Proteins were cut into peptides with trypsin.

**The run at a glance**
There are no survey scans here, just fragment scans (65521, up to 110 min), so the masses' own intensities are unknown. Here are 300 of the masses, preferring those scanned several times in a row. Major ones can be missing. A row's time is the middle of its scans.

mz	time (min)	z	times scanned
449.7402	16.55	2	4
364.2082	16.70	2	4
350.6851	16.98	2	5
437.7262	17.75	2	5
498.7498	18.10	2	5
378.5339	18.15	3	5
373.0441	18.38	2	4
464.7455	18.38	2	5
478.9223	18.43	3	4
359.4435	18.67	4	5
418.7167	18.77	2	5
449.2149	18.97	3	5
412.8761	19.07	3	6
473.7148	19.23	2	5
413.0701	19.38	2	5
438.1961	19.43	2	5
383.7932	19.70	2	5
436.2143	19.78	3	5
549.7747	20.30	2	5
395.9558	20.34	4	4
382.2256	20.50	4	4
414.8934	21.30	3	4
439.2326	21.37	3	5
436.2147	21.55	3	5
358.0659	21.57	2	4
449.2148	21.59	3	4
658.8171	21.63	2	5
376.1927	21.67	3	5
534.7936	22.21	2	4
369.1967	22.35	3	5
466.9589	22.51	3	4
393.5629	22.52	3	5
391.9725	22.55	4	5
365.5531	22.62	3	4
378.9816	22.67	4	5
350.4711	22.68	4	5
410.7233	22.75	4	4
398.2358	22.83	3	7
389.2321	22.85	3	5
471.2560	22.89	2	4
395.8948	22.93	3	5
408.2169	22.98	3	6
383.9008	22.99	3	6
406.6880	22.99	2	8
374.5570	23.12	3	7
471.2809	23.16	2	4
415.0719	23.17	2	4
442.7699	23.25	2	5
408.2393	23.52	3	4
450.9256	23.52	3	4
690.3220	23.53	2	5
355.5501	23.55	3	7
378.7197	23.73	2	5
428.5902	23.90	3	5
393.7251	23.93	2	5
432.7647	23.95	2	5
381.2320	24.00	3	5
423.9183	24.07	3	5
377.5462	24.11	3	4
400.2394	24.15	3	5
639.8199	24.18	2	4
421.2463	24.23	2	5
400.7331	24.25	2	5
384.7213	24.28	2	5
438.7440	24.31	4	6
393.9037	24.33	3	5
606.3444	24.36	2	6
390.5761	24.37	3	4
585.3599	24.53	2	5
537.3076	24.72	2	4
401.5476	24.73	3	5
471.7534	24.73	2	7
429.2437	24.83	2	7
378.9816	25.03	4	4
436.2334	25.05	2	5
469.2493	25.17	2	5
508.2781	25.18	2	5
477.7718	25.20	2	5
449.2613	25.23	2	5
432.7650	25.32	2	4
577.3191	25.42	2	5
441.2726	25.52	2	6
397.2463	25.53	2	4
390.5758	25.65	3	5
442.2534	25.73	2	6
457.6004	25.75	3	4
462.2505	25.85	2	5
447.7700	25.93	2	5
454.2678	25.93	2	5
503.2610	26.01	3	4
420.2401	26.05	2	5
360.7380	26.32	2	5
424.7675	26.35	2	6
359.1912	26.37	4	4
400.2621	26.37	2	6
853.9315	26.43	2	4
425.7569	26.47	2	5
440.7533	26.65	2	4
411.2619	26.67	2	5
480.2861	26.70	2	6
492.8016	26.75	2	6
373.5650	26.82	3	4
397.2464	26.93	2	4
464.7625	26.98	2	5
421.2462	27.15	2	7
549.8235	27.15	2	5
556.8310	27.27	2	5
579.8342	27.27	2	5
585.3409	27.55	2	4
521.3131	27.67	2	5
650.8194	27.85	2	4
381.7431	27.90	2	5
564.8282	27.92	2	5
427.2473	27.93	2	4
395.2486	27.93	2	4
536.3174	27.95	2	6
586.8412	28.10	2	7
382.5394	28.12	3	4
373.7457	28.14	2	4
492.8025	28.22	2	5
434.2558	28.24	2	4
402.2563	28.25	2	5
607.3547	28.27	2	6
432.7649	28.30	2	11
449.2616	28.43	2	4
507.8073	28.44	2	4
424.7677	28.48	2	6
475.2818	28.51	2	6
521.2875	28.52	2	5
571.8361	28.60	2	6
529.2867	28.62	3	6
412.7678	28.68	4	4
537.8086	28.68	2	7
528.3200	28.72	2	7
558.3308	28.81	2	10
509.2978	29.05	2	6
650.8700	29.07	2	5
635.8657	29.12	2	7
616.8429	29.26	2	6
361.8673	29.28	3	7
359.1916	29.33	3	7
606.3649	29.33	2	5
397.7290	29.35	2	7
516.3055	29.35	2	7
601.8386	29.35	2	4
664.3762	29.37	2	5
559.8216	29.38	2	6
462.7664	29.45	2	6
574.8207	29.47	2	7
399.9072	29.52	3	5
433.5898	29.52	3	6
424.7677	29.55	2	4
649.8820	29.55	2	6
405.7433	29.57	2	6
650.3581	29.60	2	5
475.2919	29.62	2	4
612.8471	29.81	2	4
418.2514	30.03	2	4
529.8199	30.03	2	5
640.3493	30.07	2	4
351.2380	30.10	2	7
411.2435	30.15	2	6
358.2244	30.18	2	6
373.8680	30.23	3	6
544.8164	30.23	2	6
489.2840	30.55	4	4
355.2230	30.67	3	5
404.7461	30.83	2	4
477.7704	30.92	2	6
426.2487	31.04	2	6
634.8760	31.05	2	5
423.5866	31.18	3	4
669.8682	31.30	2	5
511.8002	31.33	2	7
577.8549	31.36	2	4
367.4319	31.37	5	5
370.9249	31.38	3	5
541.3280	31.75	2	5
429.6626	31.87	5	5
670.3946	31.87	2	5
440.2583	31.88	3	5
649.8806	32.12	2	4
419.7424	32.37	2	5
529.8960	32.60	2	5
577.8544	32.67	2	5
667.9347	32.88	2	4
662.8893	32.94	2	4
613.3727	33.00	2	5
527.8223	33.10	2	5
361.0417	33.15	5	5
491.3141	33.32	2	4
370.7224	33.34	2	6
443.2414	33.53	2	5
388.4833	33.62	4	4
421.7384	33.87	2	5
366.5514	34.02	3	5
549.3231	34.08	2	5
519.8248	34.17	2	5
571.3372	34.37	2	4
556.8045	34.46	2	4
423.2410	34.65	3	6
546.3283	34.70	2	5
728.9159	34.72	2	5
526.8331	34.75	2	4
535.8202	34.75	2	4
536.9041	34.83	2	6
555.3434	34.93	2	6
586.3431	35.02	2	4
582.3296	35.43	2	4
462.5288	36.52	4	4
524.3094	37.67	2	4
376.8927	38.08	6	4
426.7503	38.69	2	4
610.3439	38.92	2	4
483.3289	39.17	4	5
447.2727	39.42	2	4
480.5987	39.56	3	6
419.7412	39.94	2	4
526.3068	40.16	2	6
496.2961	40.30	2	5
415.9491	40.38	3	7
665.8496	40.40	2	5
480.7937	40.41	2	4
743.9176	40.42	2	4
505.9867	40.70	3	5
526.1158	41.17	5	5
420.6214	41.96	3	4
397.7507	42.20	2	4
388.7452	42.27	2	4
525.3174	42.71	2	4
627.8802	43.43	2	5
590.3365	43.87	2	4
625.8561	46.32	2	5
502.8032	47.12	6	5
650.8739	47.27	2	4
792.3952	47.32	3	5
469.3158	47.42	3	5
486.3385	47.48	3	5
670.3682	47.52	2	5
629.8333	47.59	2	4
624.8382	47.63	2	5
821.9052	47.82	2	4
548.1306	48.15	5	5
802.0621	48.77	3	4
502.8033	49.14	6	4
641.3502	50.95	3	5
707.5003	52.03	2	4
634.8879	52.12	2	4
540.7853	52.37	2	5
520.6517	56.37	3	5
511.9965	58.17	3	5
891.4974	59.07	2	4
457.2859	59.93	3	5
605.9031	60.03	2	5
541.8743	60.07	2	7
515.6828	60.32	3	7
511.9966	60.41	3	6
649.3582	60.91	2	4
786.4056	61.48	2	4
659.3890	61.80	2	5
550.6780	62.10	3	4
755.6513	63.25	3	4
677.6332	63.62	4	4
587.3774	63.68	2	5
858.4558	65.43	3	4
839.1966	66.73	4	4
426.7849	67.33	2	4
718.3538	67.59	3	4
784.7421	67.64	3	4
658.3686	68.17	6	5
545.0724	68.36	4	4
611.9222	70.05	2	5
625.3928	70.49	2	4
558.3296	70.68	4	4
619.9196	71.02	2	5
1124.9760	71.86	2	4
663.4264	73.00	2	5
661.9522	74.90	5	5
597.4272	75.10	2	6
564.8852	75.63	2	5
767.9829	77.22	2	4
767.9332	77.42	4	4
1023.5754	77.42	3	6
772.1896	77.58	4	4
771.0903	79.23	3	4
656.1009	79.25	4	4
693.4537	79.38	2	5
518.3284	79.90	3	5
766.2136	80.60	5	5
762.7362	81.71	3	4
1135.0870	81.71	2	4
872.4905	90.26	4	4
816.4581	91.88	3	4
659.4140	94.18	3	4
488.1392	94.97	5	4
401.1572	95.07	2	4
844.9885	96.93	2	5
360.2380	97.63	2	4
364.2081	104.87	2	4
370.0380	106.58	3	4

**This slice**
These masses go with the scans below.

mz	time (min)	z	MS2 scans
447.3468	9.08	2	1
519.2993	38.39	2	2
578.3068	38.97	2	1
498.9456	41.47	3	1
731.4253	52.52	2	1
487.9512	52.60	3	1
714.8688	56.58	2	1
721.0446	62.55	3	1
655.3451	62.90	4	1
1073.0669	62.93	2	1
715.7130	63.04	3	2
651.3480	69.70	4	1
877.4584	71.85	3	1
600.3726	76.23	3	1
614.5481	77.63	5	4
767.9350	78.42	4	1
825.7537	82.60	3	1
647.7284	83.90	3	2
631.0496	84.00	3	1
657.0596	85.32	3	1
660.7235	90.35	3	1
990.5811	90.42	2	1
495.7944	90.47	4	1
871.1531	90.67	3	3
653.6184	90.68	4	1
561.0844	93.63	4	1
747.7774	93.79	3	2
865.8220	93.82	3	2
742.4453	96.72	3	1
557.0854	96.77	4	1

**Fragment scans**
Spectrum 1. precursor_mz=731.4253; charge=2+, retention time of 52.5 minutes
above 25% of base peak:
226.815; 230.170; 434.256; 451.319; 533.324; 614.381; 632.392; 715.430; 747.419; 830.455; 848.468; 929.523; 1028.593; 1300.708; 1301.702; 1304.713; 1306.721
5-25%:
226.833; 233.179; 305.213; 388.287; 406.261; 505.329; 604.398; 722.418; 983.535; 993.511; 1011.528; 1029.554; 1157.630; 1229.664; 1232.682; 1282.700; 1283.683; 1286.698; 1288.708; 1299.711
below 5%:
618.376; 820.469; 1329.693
Best candidate: [TMTpro]-EVVDTYK[TMTpro] (0.99)
Ions assigned: 451.319 = y1, 614.381 = y2, 715.430 = y3, 830.455 = y4, 929.523 = y5, 1028.593 = y6, 434.256 = b1, 533.324 = b2, 632.392 = b3, 747.419 = b4, 848.468 = b5, 1011.528 = b6, 993.511 = b6-H2O, 406.261 = a1, 505.329 = a2, 604.398 = a3, 820.469 = a5, 983.535 = a6, 722.418 = parent-H2O^2, 305.213 = intact tag

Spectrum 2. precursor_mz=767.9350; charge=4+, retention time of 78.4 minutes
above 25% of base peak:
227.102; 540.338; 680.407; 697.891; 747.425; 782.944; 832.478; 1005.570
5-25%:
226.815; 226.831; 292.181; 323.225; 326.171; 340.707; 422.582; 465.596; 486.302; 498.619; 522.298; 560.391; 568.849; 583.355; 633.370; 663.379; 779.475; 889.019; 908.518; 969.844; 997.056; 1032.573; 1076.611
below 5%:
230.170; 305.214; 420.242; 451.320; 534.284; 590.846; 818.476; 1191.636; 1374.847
Best candidate: [TMTpro]-DNIK[TMTpro]GEEVAVLTDAPEVPPPITR (0.99)
Ions assigned: 486.302 = y4, 583.355 = y5, 292.181 = y5^2, 680.407 = y6, 340.707 = y6^2, 779.475 = y7, 908.518 = y8, 1005.570 = y9, 1076.611 = y10, 1191.636 = y11, 420.242 = b1, 534.284 = b2, 540.338 = b4^2, 568.849 = b5^2, 633.370 = b6^2, 697.891 = b7^2, 747.425 = b8^2, 782.944 = b9^2, 832.478 = b10^2, 889.019 = b11^2, 997.056 = b13^2, 1032.573 = b14^2, 663.379 = y6-NH3, 227.102 = int. PE, 326.171 = int. PEV, 305.214 = intact tag

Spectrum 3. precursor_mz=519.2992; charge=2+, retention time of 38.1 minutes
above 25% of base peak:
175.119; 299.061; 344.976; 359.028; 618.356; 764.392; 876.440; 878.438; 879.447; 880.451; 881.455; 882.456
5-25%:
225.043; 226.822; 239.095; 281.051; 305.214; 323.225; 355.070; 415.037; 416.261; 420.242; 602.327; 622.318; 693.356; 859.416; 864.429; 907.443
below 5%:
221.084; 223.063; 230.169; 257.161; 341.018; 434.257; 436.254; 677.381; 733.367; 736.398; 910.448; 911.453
Best candidate: [TMTpro]-DIGSVSR (0.25)
Ions assigned: 175.119 = y1, 618.356 = y6, 420.242 = b1, 677.381 = b4, 305.214 = intact tag
Further peaks fit a co-eluting peptide: [TMTpro]-MGEAAVR [z=2] - 416.261 = y4, 602.327 = y6, 622.318 = b3, 693.356 = b4, 764.392 = b5

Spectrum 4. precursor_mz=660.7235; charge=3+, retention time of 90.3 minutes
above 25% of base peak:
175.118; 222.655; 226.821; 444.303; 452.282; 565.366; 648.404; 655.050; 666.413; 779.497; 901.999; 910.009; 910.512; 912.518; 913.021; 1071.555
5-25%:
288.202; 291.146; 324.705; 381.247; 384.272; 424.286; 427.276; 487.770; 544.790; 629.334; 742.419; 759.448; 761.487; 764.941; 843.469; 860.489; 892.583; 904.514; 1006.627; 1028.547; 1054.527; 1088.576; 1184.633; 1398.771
Best candidate: [TMTpro]-FITIINNTLSDIRR (0.99)
Ions assigned: 175.118 = y1, 444.303 = y3, 222.655 = y3^2, 759.448 = y6, 860.489 = y7, 487.770 = y8^2, 1088.576 = y9, 544.790 = y9^2, 764.941 = y13^2, 452.282 = b1, 565.366 = b2, 666.413 = b3, 779.497 = b4, 892.583 = b5, 1006.627 = b6, 427.276 = y3-NH3, 629.334 = y5-NH3, 742.419 = y6-NH3, 843.469 = y7-NH3, 1071.555 = y9-NH3, 1184.633 = y10-NH3, 1398.771 = y12-NH3, 648.404 = b3-H2O, 761.487 = b4-H2O, 424.286 = a1, 655.050 = parent-NH3^3

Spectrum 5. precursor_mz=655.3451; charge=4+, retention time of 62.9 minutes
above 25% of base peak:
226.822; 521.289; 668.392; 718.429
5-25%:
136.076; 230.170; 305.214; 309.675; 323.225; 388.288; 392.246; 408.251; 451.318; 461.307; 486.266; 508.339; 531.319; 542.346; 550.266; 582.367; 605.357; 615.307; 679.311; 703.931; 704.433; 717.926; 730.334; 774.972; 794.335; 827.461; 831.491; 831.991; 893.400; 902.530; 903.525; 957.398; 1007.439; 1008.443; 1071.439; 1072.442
Best candidate: [TMTpro]-SEPIK[TMTpro]GDVLNYDEVM[Oxidation]ER (0.99)
Ions assigned: 550.266 = y4, 679.311 = y5, 794.335 = y6, 957.398 = y7, 1071.439 = y8, 392.246 = b1, 521.289 = b2, 582.367 = b5^2, 668.392 = b7^2, 717.926 = b8^2, 831.491 = b10^2, 486.266 = y4-CH4SO, 615.307 = y5-CH4SO, 730.334 = y6-CH4SO, 893.400 = y7-CH4SO, 1007.439 = y8-CH4SO, 605.357 = int. K[TMTpro]GD, 136.076 = imm Y, 305.214 = intact tag, 718.429 = b8^2 iso1, 831.991 = b10^2 iso1, 1008.443 = y8-CH4SO iso1

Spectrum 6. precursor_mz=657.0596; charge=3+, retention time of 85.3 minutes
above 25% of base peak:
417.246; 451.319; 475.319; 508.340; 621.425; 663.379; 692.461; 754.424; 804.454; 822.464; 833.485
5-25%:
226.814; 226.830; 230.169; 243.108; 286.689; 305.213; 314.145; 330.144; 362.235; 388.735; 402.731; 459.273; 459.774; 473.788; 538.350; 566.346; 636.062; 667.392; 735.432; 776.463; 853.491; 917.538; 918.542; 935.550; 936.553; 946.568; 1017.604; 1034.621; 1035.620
Best candidate: [TMTpro]-VMAGLGIAVVST[Formyl]SK[TMTpro] (0.55) or [TMTpro]-VMAGLGIAVVSTS[Formyl]K[TMTpro] (0.30)
Ions assigned under the best match: 451.319 = y1, 538.350 = y2, 667.392 = y3, 754.424 = y4, 853.491 = y5, 663.379 = b4, 776.463 = b5, 833.485 = b6, 946.568 = b7, 1017.604 = b8, 305.213 = intact tag

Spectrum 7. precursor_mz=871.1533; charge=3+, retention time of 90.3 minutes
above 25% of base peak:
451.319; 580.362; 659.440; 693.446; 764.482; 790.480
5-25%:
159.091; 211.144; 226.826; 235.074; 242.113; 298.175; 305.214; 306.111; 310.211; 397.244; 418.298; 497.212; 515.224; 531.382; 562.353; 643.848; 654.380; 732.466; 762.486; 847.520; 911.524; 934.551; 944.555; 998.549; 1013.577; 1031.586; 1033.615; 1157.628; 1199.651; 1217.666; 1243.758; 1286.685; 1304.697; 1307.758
Best candidate: [TMTpro]-LLQMPGSWSPLVSM[Oxidation]AIEK[TMTpro] (0.99)
Ions assigned: 451.319 = y1, 580.362 = y2, 693.446 = y3, 764.482 = y4, 911.524 = y5, 998.549 = y6, 1307.758 = y9, 654.380 = y9^2, 418.298 = b1, 531.382 = b2, 659.440 = b3, 790.480 = b4, 944.555 = b6, 1031.586 = b7, 1217.666 = b8, 1304.697 = b9, 562.353 = y2-H2O, 847.520 = y5-CH4SO, 934.551 = y6-CH4SO, 1033.615 = y7-CH4SO, 1243.758 = y9-CH4SO, 1013.577 = b7-H2O, 1199.651 = b8-H2O, 1286.685 = b9-H2O, 762.486 = a4, 211.144 = int. PL, 235.074 = int. SM[Oxidation], 242.113 = int. PGS, 298.175 = int. SPL, 306.111 = int. SM[Oxidation]A, 310.211 = int. PLV, 397.244 = int. SPLV, 515.224 = int. PGSWS, 159.091 = imm W, 305.214 = intact tag

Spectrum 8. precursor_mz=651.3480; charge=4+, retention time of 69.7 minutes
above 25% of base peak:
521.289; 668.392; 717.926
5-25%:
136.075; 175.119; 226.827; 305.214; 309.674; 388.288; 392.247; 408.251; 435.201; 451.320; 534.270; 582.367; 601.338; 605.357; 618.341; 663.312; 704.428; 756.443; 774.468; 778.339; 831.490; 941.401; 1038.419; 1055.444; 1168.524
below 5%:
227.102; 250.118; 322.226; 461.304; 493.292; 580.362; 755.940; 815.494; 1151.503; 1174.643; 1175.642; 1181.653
Relative to scan 5, the neutral mass is about 15.99 Da lighter. The peaks in common include that scan's b1, b2, b5^2, b7^2, b8^2 and b10^2. Shifted by that mass: that scan's y4 to 534.270, y5 to 663.312, y6 to 778.339, y7 to 941.401, y8 to 1055.444.
Best candidate: [TMTpro]-SEPIK[TMTpro]GDVLNYDEVMER (0.99)
Ions assigned: 175.119 = y1, 435.201 = y3, 534.270 = y4, 663.312 = y5, 778.339 = y6, 941.401 = y7, 1055.444 = y8, 1168.524 = y9, 392.247 = b1, 521.289 = b2, 618.341 = b3, 582.367 = b5^2, 668.392 = b7^2, 717.926 = b8^2, 774.468 = b9^2, 831.490 = b10^2, 1038.419 = y8-NH3, 1151.503 = y9-NH3, 493.292 = a2, 227.102 = int. EP, 605.357 = int. K[TMTpro]GD, 704.428 = int. K[TMTpro]GDV, 815.494 = int. PIK[TMTpro]GD, 136.075 = imm Y, 305.214 = intact tag

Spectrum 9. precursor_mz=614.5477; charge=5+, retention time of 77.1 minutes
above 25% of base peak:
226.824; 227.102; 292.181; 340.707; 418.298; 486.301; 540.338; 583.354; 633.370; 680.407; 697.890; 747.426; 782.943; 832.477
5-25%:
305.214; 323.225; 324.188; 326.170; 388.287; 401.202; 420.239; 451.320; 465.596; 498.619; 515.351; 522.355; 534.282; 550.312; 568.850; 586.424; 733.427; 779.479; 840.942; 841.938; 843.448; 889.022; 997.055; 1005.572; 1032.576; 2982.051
Same neutral mass as scan 2, at another charge. Shared peaks include that scan's b14^2, y4, y5, y5^2, y6, y6^2, y7 and y9.
Best candidate: [TMTpro]-DNIK[TMTpro]GEEVAVLTDAPEVPPPITR (0.99)
Ions assigned: 486.301 = y4, 583.354 = y5, 292.181 = y5^2, 680.407 = y6, 340.707 = y6^2, 779.479 = y7, 1005.572 = y9, 420.239 = b1, 534.282 = b2, 540.338 = b4^2, 568.850 = b5^2, 633.370 = b6^2, 697.890 = b7^2, 747.426 = b8^2, 782.943 = b9^2, 832.477 = b10^2, 889.022 = b11^2, 997.055 = b13^2, 1032.576 = b14^2, 227.102 = int. PE, 326.170 = int. PEV, 401.202 = int. LTDA, 305.214 = intact tag

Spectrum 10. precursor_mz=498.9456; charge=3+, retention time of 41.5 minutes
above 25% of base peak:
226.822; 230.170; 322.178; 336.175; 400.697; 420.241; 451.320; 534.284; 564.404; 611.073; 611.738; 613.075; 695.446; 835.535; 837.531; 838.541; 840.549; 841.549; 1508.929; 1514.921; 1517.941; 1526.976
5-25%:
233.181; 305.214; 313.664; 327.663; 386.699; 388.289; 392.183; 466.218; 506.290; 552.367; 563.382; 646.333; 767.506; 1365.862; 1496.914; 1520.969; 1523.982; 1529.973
Best candidate: [TMTpro]-DNHEMIK[TMTpro] (0.99)
Ions assigned: 451.320 = y1, 564.404 = y2, 695.446 = y3, 420.241 = b1, 534.284 = b2, 336.175 = b3^2, 400.697 = b4^2, 466.218 = b5^2, 327.663 = b3-NH3^2, 392.183 = b4-NH3^2, 506.290 = a2, 305.214 = intact tag

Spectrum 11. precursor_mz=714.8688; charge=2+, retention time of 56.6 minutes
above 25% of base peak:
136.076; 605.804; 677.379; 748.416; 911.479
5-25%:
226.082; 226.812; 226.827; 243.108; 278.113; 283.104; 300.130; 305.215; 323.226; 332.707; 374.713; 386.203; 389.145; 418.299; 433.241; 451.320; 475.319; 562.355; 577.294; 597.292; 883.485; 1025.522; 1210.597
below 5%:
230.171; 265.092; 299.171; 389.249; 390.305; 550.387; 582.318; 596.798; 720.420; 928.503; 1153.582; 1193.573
Best candidate: [TMTpro]-IGSDAYNQGLS (0.99)
Ions assigned: 418.299 = b1, 475.319 = b2, 562.355 = b3, 677.379 = b4, 748.416 = b5, 911.479 = b6, 1025.522 = b7, 1153.582 = b8, 1210.597 = b9, 386.203 = y4-H2O, 1193.573 = b9-NH3, 390.305 = a1, 720.420 = a5, 883.485 = a6, 243.108 = int. NQ, 278.113 = int. YN, 299.171 = int. QGL, 300.130 = int. NQG, 136.076 = imm Y, 305.215 = intact tag

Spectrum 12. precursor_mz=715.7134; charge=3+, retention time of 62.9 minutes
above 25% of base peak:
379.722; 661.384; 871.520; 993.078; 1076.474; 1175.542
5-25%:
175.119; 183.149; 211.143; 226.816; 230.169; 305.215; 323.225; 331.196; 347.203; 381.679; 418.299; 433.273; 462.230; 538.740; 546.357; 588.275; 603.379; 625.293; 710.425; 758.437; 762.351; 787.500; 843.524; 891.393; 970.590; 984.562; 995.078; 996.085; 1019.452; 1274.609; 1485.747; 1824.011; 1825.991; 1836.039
Best candidate: [TMTpro]-QLDPLVVGQEHYDTAR (0.99)
Ions assigned: 175.119 = y1, 347.203 = y3, 462.230 = y4, 625.293 = y5, 762.351 = y6, 381.679 = y6^2, 891.393 = y7, 1019.452 = y8, 1076.474 = y9, 538.740 = y9^2, 1175.542 = y10, 588.275 = y10^2, 1274.609 = y11, 433.273 = b1, 546.357 = b2, 661.384 = b3, 758.437 = b4, 871.520 = b5, 970.590 = b6, 843.524 = a5, 183.149 = int. PL-CO, 211.143 = int. PL, 305.215 = intact tag

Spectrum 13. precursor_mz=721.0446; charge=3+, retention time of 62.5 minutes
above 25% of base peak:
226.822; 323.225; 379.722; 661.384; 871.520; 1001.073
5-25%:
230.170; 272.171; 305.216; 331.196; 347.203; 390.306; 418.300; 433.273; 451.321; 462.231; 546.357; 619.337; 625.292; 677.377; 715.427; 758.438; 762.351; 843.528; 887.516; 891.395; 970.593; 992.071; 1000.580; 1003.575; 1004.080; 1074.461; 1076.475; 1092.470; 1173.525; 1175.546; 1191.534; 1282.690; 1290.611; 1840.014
Best candidate: unknown

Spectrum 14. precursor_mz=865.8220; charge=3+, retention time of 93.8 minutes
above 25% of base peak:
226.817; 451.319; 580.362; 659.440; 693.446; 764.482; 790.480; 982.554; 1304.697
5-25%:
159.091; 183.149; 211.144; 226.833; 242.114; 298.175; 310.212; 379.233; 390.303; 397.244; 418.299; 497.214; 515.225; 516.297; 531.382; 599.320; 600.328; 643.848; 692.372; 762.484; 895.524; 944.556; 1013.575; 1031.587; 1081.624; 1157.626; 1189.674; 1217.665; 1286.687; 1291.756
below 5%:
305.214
Against scan 7, this peptide measures about 15.99 Da lighter. Shared peaks include scan 7's b6, b7, b8, b9, y1, y2, y3 and y4. Shifted by that mass: scan 7's y5 to 895.524, y6 to 982.554, y9 to 1291.756.
Best candidate: [TMTpro]-LLQMPGSWSPLVSMAIEK[TMTpro] (0.99)
Ions assigned: 451.319 = y1, 580.362 = y2, 693.446 = y3, 764.482 = y4, 895.524 = y5, 982.554 = y6, 1081.624 = y7, 1291.756 = y9, 418.299 = b1, 531.382 = b2, 659.440 = b3, 790.480 = b4, 944.556 = b6, 1031.587 = b7, 1217.665 = b8, 1304.697 = b9, 1013.575 = b7-H2O, 1286.687 = b9-H2O, 390.303 = a1, 762.484 = a4, 1189.674 = a8, 183.149 = int. PL-CO, 211.144 = int. PL, 242.114 = int. PGS, 298.175 = int. SPL, 310.212 = int. PLV, 397.244 = int. SPLV, 515.225 = int. PGSWS, 599.320 = int. PLVSMA, 159.091 = imm W, 305.214 = intact tag

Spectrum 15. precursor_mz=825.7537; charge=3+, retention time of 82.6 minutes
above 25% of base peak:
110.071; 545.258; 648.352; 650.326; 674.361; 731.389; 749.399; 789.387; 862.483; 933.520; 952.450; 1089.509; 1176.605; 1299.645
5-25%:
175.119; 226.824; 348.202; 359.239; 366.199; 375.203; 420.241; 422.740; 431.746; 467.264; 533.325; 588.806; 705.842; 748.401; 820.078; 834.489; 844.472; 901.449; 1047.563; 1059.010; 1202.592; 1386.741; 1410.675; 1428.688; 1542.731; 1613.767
Best candidate: [TMTpro]-DLDTIANEPLHYDWEALR (0.99)
Ions assigned: 175.119 = y1, 359.239 = y3, 674.361 = y5, 789.387 = y6, 952.450 = y7, 1089.509 = y8, 545.258 = y8^2, 1202.592 = y9, 1299.645 = y10, 650.326 = y10^2, 1428.688 = y11, 1542.731 = y12, 1613.767 = y13, 420.241 = b1, 533.325 = b2, 648.352 = b3, 749.399 = b4, 862.483 = b5, 933.520 = b6, 1047.563 = b7, 1176.605 = b8, 1386.741 = b10, 901.449 = b13^2, 1059.010 = b15^2, 1410.675 = y11-H2O, 705.842 = y11-H2O^2, 731.389 = b4-H2O, 844.472 = b5-H2O, 834.489 = a5, 820.078 = parent-NH3^3, 348.202 = int. PLH, 110.071 = imm H

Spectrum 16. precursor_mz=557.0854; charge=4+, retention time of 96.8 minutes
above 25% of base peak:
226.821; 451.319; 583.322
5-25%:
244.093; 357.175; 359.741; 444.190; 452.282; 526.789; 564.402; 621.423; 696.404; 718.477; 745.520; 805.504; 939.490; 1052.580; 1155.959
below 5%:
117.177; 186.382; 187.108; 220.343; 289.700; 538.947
Best candidate: [TMTpro]-FMLQDLLGVVSPGLK[TMTpro] (0.99)
Ions assigned: 451.319 = y1, 564.402 = y2, 621.423 = y3, 718.477 = y4, 359.741 = y4^2, 805.504 = y5, 452.282 = b1, 583.322 = b2, 696.404 = b3, 939.490 = b5, 1052.580 = b6, 187.108 = int. VS, 244.093 = int. QD, 357.175 = int. LQD

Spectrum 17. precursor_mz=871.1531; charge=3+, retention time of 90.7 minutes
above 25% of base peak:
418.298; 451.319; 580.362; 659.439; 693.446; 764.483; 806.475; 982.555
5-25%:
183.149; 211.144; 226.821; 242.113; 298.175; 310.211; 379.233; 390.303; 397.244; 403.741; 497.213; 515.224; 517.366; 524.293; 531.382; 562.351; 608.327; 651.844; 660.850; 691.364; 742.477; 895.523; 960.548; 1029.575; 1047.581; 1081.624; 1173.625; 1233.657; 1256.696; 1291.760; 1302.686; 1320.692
Same precursor as scan 7 and at about the same time. A modification may sit on another residue here, which would move the fragments between the two sites. Shared peaks include that scan's b1, b2, b3, y1, y2, y3 and y4.
Best candidate: [TMTpro]-LLQM[Oxidation]PGSWSPLVSMAIEK[TMTpro] (0.99)
Ions assigned: 451.319 = y1, 580.362 = y2, 693.446 = y3, 764.483 = y4, 895.523 = y5, 982.555 = y6, 1081.624 = y7, 1291.760 = y9, 418.298 = b1, 531.382 = b2, 659.439 = b3, 806.475 = b4, 960.548 = b6, 1047.581 = b7, 1233.657 = b8, 1320.692 = b9, 562.351 = y2-H2O, 742.477 = b4-CH4SO, 1029.575 = b7-H2O, 1256.696 = b9-CH4SO, 1302.686 = b9-H2O, 390.303 = a1, 183.149 = int. PL-CO, 211.144 = int. PL, 242.113 = int. PGS, 298.175 = int. SPL, 310.211 = int. PLV, 397.244 = int. SPLV, 515.224 = int. PGSWS

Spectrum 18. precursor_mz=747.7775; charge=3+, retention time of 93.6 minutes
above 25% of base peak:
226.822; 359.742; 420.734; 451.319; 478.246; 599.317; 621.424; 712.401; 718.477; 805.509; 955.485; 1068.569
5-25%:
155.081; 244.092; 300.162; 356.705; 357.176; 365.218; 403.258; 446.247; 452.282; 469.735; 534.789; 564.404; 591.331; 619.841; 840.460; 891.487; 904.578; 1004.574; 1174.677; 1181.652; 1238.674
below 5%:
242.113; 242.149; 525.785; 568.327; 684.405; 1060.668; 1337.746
Compared with scan 16, this peptide measures about 16.00 Da heavier. Shared peaks include that scan's b1, y1, y2, y3, y4, y4^2 and y5. Shifted by that mass: that scan's b2 to 599.317, b3 to 712.401, b5 to 955.485, b6 to 1068.569.
Best candidate: [TMTpro]-FM[Oxidation]LQDLLGVVSPGLK[TMTpro] (0.99)
Ions assigned: 451.319 = y1, 564.404 = y2, 621.424 = y3, 718.477 = y4, 359.742 = y4^2, 805.509 = y5, 403.258 = y5^2, 904.578 = y6, 1060.668 = y8, 452.282 = b1, 599.317 = b2, 712.401 = b3, 840.460 = b4, 955.485 = b5, 1068.569 = b6, 1181.652 = b7, 1238.674 = b8, 1337.746 = b9, 891.487 = b5-CH4SO, 1004.574 = b6-CH4SO, 1174.677 = b8-CH4SO, 684.405 = a3, 155.081 = int. PG, 242.113 = int. SPG, 242.149 = int. LQ, 244.092 = int. QD, 357.176 = int. LQD

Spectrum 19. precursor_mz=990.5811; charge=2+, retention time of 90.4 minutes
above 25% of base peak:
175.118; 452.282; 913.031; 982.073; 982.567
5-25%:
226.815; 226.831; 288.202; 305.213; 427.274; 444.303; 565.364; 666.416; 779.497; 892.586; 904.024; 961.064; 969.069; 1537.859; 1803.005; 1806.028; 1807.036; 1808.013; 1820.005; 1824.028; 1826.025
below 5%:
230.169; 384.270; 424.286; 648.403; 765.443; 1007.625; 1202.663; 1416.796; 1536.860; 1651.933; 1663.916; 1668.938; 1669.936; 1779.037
Same neutral mass as scan 4, in a different charge state and at about the same time. Recurring here: that scan's b1, b2, b3, b4, b5, y1 and y3.
Best candidate: [TMTpro]-FITIINNTLSDIRR (0.99)
Ions assigned: 175.118 = y1, 444.303 = y3, 452.282 = b1, 565.364 = b2, 666.416 = b3, 779.497 = b4, 892.586 = b5, 1536.860 = b11, 1806.028 = b13, 427.274 = y3-NH3, 648.403 = b3-H2O, 424.286 = a1, 982.073 = parent-NH3^2, 305.213 = intact tag, 982.567 = parent-NH3^2 iso1

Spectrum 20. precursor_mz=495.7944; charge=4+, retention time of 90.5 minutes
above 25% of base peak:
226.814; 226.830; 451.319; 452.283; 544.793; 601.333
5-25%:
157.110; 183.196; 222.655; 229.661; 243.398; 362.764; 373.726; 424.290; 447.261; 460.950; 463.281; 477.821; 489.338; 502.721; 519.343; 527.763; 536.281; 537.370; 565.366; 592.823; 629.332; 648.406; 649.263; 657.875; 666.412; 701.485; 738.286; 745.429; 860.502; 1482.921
The same neutral mass as scan 4, at another charge and at about the same time. Recurring here: that scan's b1, b2, b3, y3^2 and y9^2.
Best candidate: [TMTpro]-FITIINNTLSDIRR (0.99)
Ions assigned: 222.655 = y3^2, 544.793 = y9^2, 601.333 = y10^2, 657.875 = y11^2, 452.283 = b1, 565.366 = b2, 666.412 = b3, 629.332 = y5-NH3, 536.281 = y9-NH3^2, 592.823 = y10-NH3^2, 648.406 = b3-H2O, 424.290 = a1, 537.370 = a2

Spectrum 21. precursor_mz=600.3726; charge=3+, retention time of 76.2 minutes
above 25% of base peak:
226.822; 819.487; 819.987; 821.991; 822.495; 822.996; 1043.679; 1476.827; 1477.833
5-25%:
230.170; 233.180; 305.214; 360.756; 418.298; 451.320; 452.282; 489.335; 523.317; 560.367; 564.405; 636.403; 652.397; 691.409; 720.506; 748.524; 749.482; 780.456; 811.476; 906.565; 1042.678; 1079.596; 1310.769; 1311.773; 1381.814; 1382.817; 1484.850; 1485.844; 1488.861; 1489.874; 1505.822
Best candidate: [TMTpro]-LAYQLADK[TMTpro]LR (0.99)
Ions assigned: 720.506 = y3, 360.756 = y3^2, 906.565 = y5, 1310.769 = y8, 1381.814 = y9, 691.409 = y9^2, 418.298 = b1, 489.335 = b2, 652.397 = b3, 780.456 = b4, 1079.596 = b7, 305.214 = intact tag, 1311.773 = y8 iso1, 1382.817 = y9 iso1

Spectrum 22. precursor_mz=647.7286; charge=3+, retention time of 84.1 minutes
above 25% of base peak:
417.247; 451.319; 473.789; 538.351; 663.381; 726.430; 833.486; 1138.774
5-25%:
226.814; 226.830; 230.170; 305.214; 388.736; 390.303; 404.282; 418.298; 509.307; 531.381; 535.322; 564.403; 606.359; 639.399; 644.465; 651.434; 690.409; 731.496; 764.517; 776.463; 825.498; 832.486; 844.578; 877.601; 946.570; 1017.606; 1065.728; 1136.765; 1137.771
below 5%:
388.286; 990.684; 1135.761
Best candidate: [TMTpro]-VMAGLGIAVVSTSK[TMTpro] (0.99)
Ions assigned: 451.319 = y1, 538.351 = y2, 639.399 = y3, 726.430 = y4, 825.498 = y5, 404.282 = b1, 535.322 = b2, 606.359 = b3, 663.381 = b4, 776.463 = b5, 833.486 = b6, 946.570 = b7, 1017.606 = b8, 305.214 = intact tag

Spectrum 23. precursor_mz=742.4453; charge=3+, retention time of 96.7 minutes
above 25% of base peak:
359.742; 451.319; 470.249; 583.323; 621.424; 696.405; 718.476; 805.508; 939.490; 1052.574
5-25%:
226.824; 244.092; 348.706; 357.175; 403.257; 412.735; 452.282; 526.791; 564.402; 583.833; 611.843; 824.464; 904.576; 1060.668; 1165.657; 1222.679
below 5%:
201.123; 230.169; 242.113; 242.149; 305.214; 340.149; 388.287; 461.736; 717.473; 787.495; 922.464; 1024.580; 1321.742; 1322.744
Same neutral mass as scan 16, at another charge and at about the same time. The peaks in common include that scan's b5, b6, y1, y2, y3, y4, y4^2 and y5.
Best candidate: [TMTpro]-FMLQDLLGVVSPGLK[TMTpro] (0.99)
Ions assigned: 451.319 = y1, 564.402 = y2, 621.424 = y3, 718.476 = y4, 359.742 = y4^2, 805.508 = y5, 403.257 = y5^2, 904.576 = y6, 1060.668 = y8, 452.282 = b1, 583.323 = b2, 696.405 = b3, 824.464 = b4, 939.490 = b5, 1052.574 = b6, 1165.657 = b7, 1222.679 = b8, 1321.742 = b9, 787.495 = y5-H2O, 922.464 = b5-NH3, 1024.580 = a6, 242.113 = int. SPG, 242.149 = int. LQ, 244.092 = int. QD, 357.175 = int. LQD, 305.214 = intact tag, 1322.744 = b9 iso1

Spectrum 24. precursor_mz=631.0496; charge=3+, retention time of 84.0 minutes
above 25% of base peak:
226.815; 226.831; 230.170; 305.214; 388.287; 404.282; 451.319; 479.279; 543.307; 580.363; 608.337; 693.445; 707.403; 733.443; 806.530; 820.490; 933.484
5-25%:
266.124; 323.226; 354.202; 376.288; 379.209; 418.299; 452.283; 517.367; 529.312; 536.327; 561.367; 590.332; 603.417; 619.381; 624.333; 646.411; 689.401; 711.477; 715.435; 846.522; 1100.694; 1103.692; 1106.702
Best candidate: [TMTpro]-MATVIHQLIEK[TMTpro] (0.50) or [TMTpro]-MATVIHQLLEK[TMTpro] (0.50)
Ions assigned under the best match: 451.319 = y1, 580.363 = y2, 693.445 = y3, 806.530 = y4, 536.327 = y6^2, 608.337 = b3, 707.403 = b4, 820.490 = b5, 479.279 = b6^2, 543.307 = b7^2, 590.332 = b3-H2O, 689.401 = b4-H2O, 266.124 = int. HQ, 379.209 = int. IHQ, 305.214 = intact tag

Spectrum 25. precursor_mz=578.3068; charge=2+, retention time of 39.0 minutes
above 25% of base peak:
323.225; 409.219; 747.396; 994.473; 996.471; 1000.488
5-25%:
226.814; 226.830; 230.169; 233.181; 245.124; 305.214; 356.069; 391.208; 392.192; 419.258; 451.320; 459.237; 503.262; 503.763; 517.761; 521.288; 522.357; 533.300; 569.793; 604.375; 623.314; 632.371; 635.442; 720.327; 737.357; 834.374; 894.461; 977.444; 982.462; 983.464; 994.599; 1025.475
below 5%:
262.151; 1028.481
Best candidate: [TMTpro]-NNVDFSR (0.98)
Ions assigned: 262.151 = y2, 409.219 = y3, 623.314 = y5, 737.357 = y6, 419.258 = b1, 533.300 = b2, 632.371 = b3, 747.396 = b4, 894.461 = b5, 245.124 = y2-NH3, 391.208 = y3-H2O, 392.192 = y3-NH3, 720.327 = y6-NH3, 604.375 = a3, 569.793 = parent-NH3^2, 305.214 = intact tag

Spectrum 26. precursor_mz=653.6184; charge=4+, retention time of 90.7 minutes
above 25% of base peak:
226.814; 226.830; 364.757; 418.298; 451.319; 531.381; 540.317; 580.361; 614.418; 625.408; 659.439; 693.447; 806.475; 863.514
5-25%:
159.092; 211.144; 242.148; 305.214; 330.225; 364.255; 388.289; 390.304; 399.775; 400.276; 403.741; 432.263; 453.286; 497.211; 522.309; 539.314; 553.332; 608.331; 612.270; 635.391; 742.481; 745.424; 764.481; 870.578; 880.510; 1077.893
Same neutral mass as scan 7, in a different charge state and at about the same time. A modification may sit on another residue here, which would move the fragments between the two sites. Recurring here: scan 7's b1, b2, b3, y1, y2, y3 and y4.
Best candidate: [TMTpro]-LLQM[Oxidation]PGSWSPLVSMAIEK[TMTpro] (0.90)
Ions assigned: 451.319 = y1, 580.361 = y2, 693.447 = y3, 764.481 = y4, 418.298 = b1, 531.381 = b2, 659.439 = b3, 806.475 = b4, 742.481 = b4-CH4SO, 390.304 = a1, 159.092 = imm W, 305.214 = intact tag

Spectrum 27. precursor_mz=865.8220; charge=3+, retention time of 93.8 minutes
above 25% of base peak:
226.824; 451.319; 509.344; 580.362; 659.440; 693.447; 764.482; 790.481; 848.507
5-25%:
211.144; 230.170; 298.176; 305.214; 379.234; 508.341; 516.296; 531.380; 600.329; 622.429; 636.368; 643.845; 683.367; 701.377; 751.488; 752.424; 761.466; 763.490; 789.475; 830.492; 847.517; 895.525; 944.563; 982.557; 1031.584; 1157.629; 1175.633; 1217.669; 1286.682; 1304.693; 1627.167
Same precursor as scan 14 and at about the same time. The peaks in common include that scan's b8, b9, y1, y2, y3, y4, y5 and y6.
Best candidate: [TMTpro]-LLQMPGSWSPLVSMAIEK[TMTpro] (0.99)
Ions assigned: 451.319 = y1, 580.362 = y2, 693.447 = y3, 764.482 = y4, 895.525 = y5, 982.557 = y6, 531.380 = b2, 659.440 = b3, 790.481 = b4, 944.563 = b6, 1031.584 = b7, 1217.669 = b8, 1304.693 = b9, 1286.682 = b9-H2O, 211.144 = int. PL, 298.176 = int. SPL, 305.214 = intact tag

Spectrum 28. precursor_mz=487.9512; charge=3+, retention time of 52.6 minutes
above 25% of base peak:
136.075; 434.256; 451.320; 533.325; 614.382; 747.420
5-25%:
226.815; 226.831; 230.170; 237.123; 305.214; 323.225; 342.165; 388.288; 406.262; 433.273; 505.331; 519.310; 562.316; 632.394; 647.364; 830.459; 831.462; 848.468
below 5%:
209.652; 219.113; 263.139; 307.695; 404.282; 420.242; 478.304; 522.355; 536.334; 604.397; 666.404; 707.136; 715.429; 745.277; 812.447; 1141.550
The same neutral mass as scan 1, at another charge and at about the same time. Recurring here: scan 1's b2, b3, b4, b5, y1, y2, y3 and y4.
Best candidate: [TMTpro]-EVVDTYK[TMTpro] (0.99)
Ions assigned: 451.320 = y1, 614.382 = y2, 307.695 = y2^2, 715.429 = y3, 830.459 = y4, 434.256 = b1, 533.325 = b2, 632.394 = b3, 747.420 = b4, 848.468 = b5, 812.447 = y4-H2O, 406.262 = a1, 505.331 = a2, 604.397 = a3, 136.075 = imm Y, 305.214 = intact tag

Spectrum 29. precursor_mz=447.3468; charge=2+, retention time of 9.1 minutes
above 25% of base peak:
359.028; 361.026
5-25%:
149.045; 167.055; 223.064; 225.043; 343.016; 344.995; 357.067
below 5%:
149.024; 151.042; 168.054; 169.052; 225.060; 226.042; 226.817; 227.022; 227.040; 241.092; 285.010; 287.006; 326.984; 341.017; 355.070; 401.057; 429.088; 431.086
Best candidate: unassigned

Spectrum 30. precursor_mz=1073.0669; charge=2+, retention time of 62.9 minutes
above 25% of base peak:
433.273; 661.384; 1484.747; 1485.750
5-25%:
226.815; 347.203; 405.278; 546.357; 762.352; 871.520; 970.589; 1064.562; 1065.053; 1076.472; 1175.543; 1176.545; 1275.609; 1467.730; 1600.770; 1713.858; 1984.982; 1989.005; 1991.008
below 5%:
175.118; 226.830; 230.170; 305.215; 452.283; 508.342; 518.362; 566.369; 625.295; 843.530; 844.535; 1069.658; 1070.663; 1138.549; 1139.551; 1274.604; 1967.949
Same neutral mass as scan 12, at another charge and at about the same time. Shared peaks include that scan's b6, y1, y3, y5, y6, y9, y10 and y11.
Best candidate: [TMTpro]-QLDPLVVGQEHYDTAR (0.99)
Ions assigned: 175.118 = y1, 347.203 = y3, 625.295 = y5, 762.352 = y6, 1076.472 = y9, 1175.543 = y10, 1274.604 = y11, 1484.747 = y13, 433.273 = b1, 546.357 = b2, 661.384 = b3, 871.520 = b5, 970.589 = b6, 1069.658 = b7, 1467.730 = y13-NH3, 405.278 = a1, 518.362 = a2, 843.530 = a5, 1064.562 = parent-NH3^2, 305.215 = intact tag, 1070.663 = b7 iso1, 1176.545 = y10 iso1, 1275.609 = y11 iso1

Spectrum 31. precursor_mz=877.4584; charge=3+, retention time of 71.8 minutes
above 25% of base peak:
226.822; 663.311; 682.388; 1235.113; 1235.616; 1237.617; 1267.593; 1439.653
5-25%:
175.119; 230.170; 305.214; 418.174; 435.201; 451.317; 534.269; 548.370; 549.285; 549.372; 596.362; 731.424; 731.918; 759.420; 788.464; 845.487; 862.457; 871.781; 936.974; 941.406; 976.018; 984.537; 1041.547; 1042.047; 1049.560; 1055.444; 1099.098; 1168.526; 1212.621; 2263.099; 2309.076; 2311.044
Compared with scan 8, this peptide measures about 27.99 Da heavier. The peaks in common include scan 8's y1, y3, y4, y5, y7, y8 and y9. Moved by the same mass, divided by the ion's charge: scan 8's b2 to 549.285, b5^2 to 596.362, b7^2 to 682.388, b8^2 to 731.918, b9^2 to 788.464.
Best candidate: [TMTpro]-S[Formyl]EPIK[TMTpro]GDVLNYDEVMER (0.90)
Ions assigned: 175.119 = y1, 435.201 = y3, 534.269 = y4, 663.311 = y5, 941.406 = y7, 1055.444 = y8, 1168.526 = y9, 1267.593 = y10, 1439.653 = y12, 1041.547 = y15^2, 549.285 = b2, 759.420 = b4, 596.362 = b5^2, 682.388 = b7^2, 731.918 = b8^2, 788.464 = b9^2, 845.487 = b10^2, 984.537 = b12^2, 418.174 = y3-NH3, 976.018 = b12-NH3^2, 731.424 = a4, 871.781 = parent-NH3^3, 305.214 = intact tag, 1042.047 = y15^2 iso1

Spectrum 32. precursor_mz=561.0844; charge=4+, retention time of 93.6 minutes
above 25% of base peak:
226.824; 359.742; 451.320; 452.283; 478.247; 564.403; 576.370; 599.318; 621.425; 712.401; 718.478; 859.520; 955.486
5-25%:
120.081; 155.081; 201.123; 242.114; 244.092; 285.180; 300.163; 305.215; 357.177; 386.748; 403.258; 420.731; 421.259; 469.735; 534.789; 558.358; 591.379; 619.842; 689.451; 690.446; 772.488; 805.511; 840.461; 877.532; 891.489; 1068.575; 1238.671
Same neutral mass as scan 18, at another charge and at about the same time. The peaks in common include scan 18's b8, y1, y2, y3, y4, y4^2, y5 and y5^2.
Best candidate: [TMTpro]-FM[Oxidation]LQDLLGVVSPGLK[TMTpro] (0.99)
Ions assigned: 451.320 = y1, 564.403 = y2, 621.425 = y3, 718.478 = y4, 359.742 = y4^2, 805.511 = y5, 403.258 = y5^2, 452.283 = b1, 599.318 = b2, 712.401 = b3, 840.461 = b4, 955.486 = b5, 1068.575 = b6, 1238.671 = b8, 891.489 = b5-CH4SO, 155.081 = int. PG, 242.114 = int. SPG, 244.092 = int. QD, 357.177 = int. LQD, 120.081 = imm F, 305.215 = intact tag

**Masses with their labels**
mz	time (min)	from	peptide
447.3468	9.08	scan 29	unknown
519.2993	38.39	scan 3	[TMTpro]-DIGSVSR (only a guess)
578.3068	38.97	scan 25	[TMTpro]-NNVDFSR
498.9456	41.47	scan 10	[TMTpro]-DNHEMIK[TMTpro]
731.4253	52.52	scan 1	[TMTpro]-EVVDTYK[TMTpro]
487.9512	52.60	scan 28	[TMTpro]-EVVDTYK[TMTpro]
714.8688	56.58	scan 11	[TMTpro]-IGSDAYNQGLS
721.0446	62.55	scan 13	unknown
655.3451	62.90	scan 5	[TMTpro]-SEPIK[TMTpro]GDVLNYDEVM[Oxidation]ER
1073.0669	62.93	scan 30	[TMTpro]-QLDPLVVGQEHYDTAR
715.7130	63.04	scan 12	[TMTpro]-QLDPLVVGQEHYDTAR
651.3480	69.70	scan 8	[TMTpro]-SEPIK[TMTpro]GDVLNYDEVMER
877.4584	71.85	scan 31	[TMTpro]-S[Formyl]EPIK[TMTpro]GDVLNYDEVMER
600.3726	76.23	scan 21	[TMTpro]-LAYQLADK[TMTpro]LR
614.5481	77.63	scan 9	[TMTpro]-DNIK[TMTpro]GEEVAVLTDAPEVPPPITR
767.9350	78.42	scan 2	[TMTpro]-DNIK[TMTpro]GEEVAVLTDAPEVPPPITR
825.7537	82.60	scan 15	[TMTpro]-DLDTIANEPLHYDWEALR
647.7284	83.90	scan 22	[TMTpro]-VMAGLGIAVVSTSK[TMTpro]
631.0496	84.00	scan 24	[TMTpro]-MATVIHQLIEK[TMTpro] (I or L uncertain)
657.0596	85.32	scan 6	[TMTpro]-VMAGLGIAVVST[Formyl]SK[TMTpro] (site uncertain)
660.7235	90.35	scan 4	[TMTpro]-FITIINNTLSDIRR
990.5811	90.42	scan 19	[TMTpro]-FITIINNTLSDIRR
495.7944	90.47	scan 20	[TMTpro]-FITIINNTLSDIRR
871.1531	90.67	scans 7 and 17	[TMTpro]-LLQM[Oxidation]PGSWSPLVSMAIEK[TMTpro]
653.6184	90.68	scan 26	[TMTpro]-LLQM[Oxidation]PGSWSPLVSMAIEK[TMTpro]
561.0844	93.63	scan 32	[TMTpro]-FM[Oxidation]LQDLLGVVSPGLK[TMTpro]
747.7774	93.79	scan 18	[TMTpro]-FM[Oxidation]LQDLLGVVSPGLK[TMTpro]
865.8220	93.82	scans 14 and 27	[TMTpro]-LLQMPGSWSPLVSMAIEK[TMTpro]
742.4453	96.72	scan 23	[TMTpro]-FMLQDLLGVVSPGLK[TMTpro]
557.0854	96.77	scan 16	[TMTpro]-FMLQDLLGVVSPGLK[TMTpro]